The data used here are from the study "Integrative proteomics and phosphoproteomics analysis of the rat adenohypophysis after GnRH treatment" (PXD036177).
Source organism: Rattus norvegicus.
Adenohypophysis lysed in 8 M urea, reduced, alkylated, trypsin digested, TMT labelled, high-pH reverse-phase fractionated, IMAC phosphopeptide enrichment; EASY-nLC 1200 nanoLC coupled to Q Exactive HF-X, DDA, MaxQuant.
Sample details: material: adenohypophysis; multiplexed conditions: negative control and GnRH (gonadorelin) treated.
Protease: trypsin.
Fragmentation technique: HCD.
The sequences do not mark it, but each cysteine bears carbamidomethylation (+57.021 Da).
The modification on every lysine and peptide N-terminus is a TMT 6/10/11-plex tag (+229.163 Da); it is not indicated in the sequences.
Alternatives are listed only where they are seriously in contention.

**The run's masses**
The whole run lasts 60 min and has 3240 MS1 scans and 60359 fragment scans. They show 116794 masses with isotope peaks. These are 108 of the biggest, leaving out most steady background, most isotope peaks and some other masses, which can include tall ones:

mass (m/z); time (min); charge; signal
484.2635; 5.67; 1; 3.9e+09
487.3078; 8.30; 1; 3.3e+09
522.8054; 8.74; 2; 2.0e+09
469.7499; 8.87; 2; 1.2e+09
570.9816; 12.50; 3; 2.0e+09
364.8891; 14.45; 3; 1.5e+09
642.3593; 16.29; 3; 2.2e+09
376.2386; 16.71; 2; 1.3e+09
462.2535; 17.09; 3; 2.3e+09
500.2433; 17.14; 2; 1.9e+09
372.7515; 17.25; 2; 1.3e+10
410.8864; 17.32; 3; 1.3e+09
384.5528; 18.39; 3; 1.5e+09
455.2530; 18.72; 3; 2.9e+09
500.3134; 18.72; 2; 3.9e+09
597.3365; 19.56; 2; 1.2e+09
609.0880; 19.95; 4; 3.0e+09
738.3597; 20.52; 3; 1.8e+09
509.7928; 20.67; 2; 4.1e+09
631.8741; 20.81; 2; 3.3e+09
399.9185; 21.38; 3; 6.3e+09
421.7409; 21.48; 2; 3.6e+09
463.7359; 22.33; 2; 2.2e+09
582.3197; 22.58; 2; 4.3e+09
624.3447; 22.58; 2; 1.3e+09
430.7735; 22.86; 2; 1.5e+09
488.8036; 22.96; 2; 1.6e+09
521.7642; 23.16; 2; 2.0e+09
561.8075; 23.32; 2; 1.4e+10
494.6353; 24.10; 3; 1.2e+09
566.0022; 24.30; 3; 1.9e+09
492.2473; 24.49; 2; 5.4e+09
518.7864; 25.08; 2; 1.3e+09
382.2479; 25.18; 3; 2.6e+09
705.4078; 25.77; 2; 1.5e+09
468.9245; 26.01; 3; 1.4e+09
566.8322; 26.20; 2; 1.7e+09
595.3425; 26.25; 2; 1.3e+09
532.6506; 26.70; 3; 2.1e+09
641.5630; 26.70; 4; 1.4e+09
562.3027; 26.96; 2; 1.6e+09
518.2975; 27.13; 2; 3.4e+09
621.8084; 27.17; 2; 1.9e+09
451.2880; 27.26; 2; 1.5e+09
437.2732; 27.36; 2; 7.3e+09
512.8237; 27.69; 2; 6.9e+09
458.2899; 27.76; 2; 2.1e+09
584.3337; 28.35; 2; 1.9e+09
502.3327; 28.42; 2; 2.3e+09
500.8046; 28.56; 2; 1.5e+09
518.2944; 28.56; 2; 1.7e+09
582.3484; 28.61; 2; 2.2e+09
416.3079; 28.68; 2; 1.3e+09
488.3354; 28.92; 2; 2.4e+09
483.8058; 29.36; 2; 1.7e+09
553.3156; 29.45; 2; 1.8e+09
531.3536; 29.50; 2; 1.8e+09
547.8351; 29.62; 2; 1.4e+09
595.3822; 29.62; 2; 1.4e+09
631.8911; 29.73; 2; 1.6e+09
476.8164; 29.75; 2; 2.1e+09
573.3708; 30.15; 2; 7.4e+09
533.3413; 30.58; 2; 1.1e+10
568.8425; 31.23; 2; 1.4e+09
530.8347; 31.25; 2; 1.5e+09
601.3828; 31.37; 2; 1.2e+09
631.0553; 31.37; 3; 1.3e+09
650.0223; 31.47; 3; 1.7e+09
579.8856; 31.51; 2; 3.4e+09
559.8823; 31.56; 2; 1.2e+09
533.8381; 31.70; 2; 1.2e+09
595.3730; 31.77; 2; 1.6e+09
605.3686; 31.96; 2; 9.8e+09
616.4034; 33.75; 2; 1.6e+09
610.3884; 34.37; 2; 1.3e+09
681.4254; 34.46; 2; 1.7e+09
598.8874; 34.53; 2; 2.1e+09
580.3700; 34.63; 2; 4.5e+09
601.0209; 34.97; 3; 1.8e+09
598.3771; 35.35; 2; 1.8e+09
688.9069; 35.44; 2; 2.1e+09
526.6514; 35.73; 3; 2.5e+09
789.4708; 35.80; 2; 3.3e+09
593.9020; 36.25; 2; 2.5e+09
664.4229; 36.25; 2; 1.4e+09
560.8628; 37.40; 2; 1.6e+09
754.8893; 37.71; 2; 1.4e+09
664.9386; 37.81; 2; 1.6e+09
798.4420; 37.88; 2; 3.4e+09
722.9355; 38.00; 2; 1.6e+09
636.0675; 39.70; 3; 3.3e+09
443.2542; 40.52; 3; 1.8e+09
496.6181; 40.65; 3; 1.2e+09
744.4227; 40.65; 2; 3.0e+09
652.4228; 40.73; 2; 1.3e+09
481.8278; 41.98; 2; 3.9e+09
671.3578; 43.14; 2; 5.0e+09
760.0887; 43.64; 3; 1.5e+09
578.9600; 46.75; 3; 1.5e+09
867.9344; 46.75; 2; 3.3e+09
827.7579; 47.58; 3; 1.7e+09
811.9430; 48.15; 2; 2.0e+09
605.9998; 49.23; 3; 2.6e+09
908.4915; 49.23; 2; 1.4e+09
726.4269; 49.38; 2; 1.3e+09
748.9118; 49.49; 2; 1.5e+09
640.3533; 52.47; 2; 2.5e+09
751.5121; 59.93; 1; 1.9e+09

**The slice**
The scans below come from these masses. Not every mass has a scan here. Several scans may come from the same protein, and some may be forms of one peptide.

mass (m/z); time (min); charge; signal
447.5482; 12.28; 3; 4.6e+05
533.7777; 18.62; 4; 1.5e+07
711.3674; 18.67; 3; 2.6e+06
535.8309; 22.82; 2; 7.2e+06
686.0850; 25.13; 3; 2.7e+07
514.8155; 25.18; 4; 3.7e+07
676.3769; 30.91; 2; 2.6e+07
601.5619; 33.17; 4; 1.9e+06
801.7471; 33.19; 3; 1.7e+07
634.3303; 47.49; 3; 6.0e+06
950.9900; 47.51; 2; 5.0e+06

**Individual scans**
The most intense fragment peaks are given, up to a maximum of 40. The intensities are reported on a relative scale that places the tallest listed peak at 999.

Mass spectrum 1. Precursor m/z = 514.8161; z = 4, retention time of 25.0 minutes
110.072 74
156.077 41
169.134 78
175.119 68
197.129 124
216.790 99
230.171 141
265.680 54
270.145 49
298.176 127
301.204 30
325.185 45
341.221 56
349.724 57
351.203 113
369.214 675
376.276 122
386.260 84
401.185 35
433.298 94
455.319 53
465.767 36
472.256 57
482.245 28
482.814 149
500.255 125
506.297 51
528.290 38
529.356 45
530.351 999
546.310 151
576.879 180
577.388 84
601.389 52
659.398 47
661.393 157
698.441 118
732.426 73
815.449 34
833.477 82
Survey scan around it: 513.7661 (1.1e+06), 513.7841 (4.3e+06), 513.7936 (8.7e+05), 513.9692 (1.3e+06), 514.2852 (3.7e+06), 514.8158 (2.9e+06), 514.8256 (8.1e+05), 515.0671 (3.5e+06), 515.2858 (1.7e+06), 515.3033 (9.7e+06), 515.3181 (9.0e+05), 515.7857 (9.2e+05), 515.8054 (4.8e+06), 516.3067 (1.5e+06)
Potential peptides:
#1 AASSISSAPKPPAGK - highly likely, 90%
#2 AASSISSAPKPAPGK - less likely, 5%
Source protein: Microtubule-associated protein (Map4, A0A8L2QPR2)
Labelled peaks (first sequence):
  376.276 y1
  433.298 y2
  601.389 y4
  698.441 y5
  349.724 y5^2+
  576.879 y7^2+
  546.310 b4
  659.398 b5
  815.449 b7-H2O
  230.171 cleaved tag

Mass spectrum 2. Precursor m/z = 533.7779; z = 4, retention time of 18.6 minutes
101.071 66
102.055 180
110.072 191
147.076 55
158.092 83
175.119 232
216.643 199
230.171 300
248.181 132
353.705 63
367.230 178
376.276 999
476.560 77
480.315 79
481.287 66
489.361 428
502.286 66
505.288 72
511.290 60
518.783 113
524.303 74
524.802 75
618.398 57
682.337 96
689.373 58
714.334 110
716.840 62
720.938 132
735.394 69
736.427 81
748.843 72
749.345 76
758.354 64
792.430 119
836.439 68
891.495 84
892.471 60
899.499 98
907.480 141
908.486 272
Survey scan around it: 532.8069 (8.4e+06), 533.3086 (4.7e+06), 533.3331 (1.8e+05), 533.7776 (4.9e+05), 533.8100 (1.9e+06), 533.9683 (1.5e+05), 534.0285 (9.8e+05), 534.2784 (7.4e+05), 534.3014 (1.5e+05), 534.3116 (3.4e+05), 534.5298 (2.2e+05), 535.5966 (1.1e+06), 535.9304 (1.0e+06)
Potential peptides:
#1 HIQQYHM(+15.99)EDSEIK - almost certain, 99%
Source protein: Protein OS-9 (Os9, Q5RKH6)
Labelled peaks:
  376.276 y1
  489.361 y2
  618.398 y3
  367.230 b1
  480.315 b2
  736.427 b4
  899.499 b5
  518.783 b6^2+
  714.334 b9^2+
  476.560 b9^3+
  748.843 b10-H2O^2+
  749.345 b10-NH3^2+
  101.071 immonium Q
  102.055 immonium E
  110.072 immonium H
  230.171 cleaved tag

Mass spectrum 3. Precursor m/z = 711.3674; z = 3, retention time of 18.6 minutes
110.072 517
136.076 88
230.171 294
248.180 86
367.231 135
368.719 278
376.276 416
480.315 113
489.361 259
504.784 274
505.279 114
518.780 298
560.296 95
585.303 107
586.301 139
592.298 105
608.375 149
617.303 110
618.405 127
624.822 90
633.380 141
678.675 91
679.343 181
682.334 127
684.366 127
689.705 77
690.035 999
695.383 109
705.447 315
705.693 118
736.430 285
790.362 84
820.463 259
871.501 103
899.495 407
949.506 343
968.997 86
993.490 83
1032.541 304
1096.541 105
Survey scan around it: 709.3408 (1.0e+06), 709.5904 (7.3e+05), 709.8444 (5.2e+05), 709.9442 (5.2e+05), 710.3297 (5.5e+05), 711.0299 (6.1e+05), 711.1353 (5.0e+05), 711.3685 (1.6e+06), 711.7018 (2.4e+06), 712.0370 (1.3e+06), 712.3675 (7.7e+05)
Same neutral mass as scan 2, in a different charge state and at about the same time. Shared peaks include that scan's b1, b2, b4, b5, b6^2+, y1, y2 and y3.
Potential peptides:
#1 HIQQYHM(+15.99)EDSEIK - almost certain, 99%
Source protein: Protein OS-9 (Os9, Q5RKH6)
Labelled peaks:
  376.276 y1
  489.361 y2
  618.405 y3
  820.463 y5
  949.506 y6
  1096.541 y7
  617.303 y8^2+
  367.231 b1
  480.315 b2
  608.375 b3
  736.430 b4
  368.719 b4^2+
  899.495 b5
  518.780 b6^2+
  592.298 b7^2+
  1032.541 y7-CH4SO
  585.303 y8-CH4SO^2+
  871.501 a5
  690.035 precursor-CH4SO^3+
  705.693 precursor-NH3^3+
  110.072 immonium H
  136.076 immonium Y
  230.171 cleaved tag

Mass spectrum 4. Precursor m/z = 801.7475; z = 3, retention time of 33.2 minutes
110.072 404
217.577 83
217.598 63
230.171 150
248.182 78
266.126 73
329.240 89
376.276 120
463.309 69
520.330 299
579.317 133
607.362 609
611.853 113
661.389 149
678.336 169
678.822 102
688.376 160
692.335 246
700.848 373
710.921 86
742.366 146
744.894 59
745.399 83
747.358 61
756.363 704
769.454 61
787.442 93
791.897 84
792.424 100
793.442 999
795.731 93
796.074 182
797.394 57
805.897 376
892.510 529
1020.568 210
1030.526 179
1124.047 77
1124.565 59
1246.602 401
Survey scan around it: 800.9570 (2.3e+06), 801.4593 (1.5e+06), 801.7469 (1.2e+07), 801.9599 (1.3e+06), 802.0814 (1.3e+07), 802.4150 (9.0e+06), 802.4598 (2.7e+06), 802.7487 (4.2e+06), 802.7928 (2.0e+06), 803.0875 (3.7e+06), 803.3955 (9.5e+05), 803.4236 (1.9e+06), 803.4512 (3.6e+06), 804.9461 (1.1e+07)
Potential peptides:
#1 VTEEVQDTDHQVWSGSK - almost certain, 99%
Source protein: Protein OS-9 (Os9, Q5RKH6)
Labelled peaks:
  376.276 y1
  463.309 y2
  520.330 y3
  607.362 y4
  793.442 y5
  892.510 y6
  1020.568 y7
  579.317 y8^2+
  329.240 b1
  688.376 b4
  787.442 b5
  1030.526 b7
  1246.602 b9
  692.335 b10^2+
  756.363 b11^2+
  805.897 b12^2+
  747.358 b11-H2O^2+
  796.074 precursor-NH3^3+
  266.126 HQ internal
  110.072 immonium H
  230.171 cleaved tag

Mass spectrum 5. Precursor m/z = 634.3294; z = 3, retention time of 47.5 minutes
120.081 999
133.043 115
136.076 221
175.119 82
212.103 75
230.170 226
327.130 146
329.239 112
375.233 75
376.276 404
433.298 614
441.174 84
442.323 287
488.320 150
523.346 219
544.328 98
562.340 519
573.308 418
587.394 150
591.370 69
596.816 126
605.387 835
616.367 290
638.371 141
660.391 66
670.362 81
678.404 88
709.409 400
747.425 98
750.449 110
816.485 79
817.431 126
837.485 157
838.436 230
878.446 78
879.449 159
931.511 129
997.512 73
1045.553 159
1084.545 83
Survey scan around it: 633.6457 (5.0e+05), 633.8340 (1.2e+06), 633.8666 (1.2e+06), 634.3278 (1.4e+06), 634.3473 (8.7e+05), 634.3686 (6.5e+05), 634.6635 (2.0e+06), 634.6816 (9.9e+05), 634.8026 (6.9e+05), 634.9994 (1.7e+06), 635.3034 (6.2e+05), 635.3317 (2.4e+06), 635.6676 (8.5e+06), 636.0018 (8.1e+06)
Potential peptides:
#1 VDEPFSCSYVLSIR - almost certain, 99%
Source protein: Protein OS-9 (Os9, Q5RKH6)
Labelled peaks:
  175.119 y1
  375.233 y3
  488.320 y4
  587.394 y5
  750.449 y6
  837.485 y7
  997.512 y8
  1084.545 y9
  329.239 b1
  573.308 b3
  670.362 b4
  817.431 b5
  120.081 immonium F
  133.043 immonium C(cam)
  136.076 immonium Y
  230.170 cleaved tag
Probable co-eluting peptide: VLYPNDNFFEGK [z=3] - y1 376.276, y2 433.298, b2 442.323, y3 562.340, b3 605.387, y4 709.409, b5 816.485, b6 931.511, b7 1045.553

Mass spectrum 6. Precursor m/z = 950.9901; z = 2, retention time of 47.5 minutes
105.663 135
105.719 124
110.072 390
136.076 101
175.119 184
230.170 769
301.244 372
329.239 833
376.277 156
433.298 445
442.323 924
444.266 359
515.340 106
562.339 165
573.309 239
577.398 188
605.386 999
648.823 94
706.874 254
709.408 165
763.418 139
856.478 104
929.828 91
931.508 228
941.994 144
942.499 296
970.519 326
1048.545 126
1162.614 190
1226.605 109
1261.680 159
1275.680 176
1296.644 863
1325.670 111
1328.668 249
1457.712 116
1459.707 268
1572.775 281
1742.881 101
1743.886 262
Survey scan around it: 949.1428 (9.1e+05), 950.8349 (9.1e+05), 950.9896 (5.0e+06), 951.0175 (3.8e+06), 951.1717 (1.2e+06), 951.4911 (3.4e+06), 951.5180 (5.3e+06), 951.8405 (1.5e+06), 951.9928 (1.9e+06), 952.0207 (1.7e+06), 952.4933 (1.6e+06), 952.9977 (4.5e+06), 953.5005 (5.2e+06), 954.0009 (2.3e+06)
Same neutral mass as scan 5, in a different charge state and at about the same time. Recurring here: scan 5's b1, b3 and y1.
Potential peptides:
#1 VDEPFSCSYVLSIR - highly likely, 90%
Source protein: Protein OS-9 (Os9, Q5RKH6)
Labelled peaks:
  175.119 y1
  1328.668 y11
  1457.712 y12
  329.239 b1
  444.266 b2
  573.309 b3
  301.244 a1
  136.076 immonium Y
  230.170 cleaved tag
Probable co-eluting peptide: LATPTYGDLNHLVSATM(+15.99)SGVTTSLR [z=3] - b3 515.340, y12 1226.605, b10 1275.680, y13 1325.670

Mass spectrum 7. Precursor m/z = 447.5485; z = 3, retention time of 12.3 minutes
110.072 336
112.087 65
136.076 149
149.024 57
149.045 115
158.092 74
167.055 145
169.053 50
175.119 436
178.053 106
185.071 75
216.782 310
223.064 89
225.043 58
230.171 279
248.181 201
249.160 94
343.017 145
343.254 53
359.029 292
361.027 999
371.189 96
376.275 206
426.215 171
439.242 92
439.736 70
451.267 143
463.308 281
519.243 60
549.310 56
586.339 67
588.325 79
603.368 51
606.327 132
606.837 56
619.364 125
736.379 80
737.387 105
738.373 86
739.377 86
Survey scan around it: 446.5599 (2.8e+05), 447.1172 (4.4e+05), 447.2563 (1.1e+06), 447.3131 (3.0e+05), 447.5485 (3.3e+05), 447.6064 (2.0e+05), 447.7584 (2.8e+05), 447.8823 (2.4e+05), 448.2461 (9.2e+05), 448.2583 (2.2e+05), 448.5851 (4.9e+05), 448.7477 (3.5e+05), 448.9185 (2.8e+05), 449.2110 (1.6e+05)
Potential peptides:
#1 ECM(+15.99)SHYLR - almost certain, 99%
Source protein: Tubulin gamma complex component 3 (Tubgcp3, A0A8I6GLP6)
Labelled peaks:
  175.119 y1
  451.267 y3
  588.325 y4
  519.243 b2
  158.092 y1-NH3
  426.215 precursor-CH4SO^3+
  110.072 immonium H
  112.087 immonium R-NH3
  136.076 immonium Y
  230.171 cleaved tag

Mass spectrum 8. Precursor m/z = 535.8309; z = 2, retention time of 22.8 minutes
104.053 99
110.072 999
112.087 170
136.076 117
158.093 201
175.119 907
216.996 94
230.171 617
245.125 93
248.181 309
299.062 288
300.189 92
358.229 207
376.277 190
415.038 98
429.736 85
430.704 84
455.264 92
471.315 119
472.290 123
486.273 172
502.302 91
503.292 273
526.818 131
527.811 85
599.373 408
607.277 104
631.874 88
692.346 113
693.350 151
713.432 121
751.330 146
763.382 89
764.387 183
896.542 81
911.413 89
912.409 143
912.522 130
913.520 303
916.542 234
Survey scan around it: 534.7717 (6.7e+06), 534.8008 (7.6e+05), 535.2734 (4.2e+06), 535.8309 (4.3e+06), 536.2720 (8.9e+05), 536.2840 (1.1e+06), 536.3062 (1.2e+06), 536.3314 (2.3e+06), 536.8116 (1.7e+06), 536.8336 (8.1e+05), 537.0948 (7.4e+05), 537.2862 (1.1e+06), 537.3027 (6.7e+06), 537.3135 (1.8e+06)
Potential peptides: none found

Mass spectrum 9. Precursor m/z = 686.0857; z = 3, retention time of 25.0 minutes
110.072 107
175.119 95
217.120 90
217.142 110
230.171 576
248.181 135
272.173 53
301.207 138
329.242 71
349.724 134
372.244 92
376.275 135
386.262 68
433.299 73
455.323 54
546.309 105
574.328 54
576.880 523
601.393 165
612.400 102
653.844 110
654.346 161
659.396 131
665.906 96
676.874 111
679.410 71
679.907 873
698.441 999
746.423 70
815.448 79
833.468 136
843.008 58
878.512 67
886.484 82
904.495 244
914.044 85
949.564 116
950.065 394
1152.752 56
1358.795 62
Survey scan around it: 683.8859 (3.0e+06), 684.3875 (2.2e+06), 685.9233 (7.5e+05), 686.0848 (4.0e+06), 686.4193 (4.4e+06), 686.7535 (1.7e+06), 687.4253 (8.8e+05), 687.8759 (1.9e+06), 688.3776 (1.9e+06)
The same neutral mass as scan 1, in a different charge state and at about the same time. The peaks in common include that scan's b4, b5, y1, y2, y4, y5, y5^2+ and y7^2+.
Potential peptides:
#1 AASSISSAPKPPAGK - almost certain, 99%
Source protein: Microtubule-associated protein (Map4, A0A8L2QPR2)
Labelled peaks:
  376.275 y1
  433.299 y2
  601.393 y4
  698.441 y5
  349.724 y5^2+
  1152.752 y7
  576.880 y7^2+
  612.400 y8^2+
  843.008 y13^2+
  878.512 y14^2+
  301.207 b1
  372.244 b2
  546.309 b4
  659.396 b5
  746.423 b6
  833.468 b7
  904.495 b8
  1358.795 b10
  679.907 b10^2+
  815.448 b7-H2O
  886.484 b8-H2O
  230.171 cleaved tag

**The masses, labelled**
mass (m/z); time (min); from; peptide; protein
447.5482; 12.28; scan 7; ECM(+15.99)SHYLR; Tubgcp3
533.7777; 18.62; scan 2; HIQQYHM(+15.99)EDSEIK; Os9
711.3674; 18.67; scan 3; HIQQYHM(+15.99)EDSEIK; Os9
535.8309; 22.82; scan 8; unassigned; -
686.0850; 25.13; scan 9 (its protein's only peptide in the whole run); AASSISSAPKPPAGK; Map4 (rests on one peptide)
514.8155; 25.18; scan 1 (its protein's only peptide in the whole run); AASSISSAPKPPAGK; Map4 (rests on one peptide)
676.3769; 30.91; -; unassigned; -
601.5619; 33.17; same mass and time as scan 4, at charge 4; VTEEVQDTDHQVWSGSK; Os9
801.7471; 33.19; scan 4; VTEEVQDTDHQVWSGSK; Os9
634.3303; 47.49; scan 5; VDEPFSCSYVLSIR; Os9
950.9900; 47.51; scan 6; VDEPFSCSYVLSIR; Os9

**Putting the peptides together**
- Scans 2, 3, 4, 5 and 6: 3 peptides of Protein OS-9 (Os9, Q5RKH6). These scans cover residues 127-139, 210-223 and 272-288 of its 666 residues.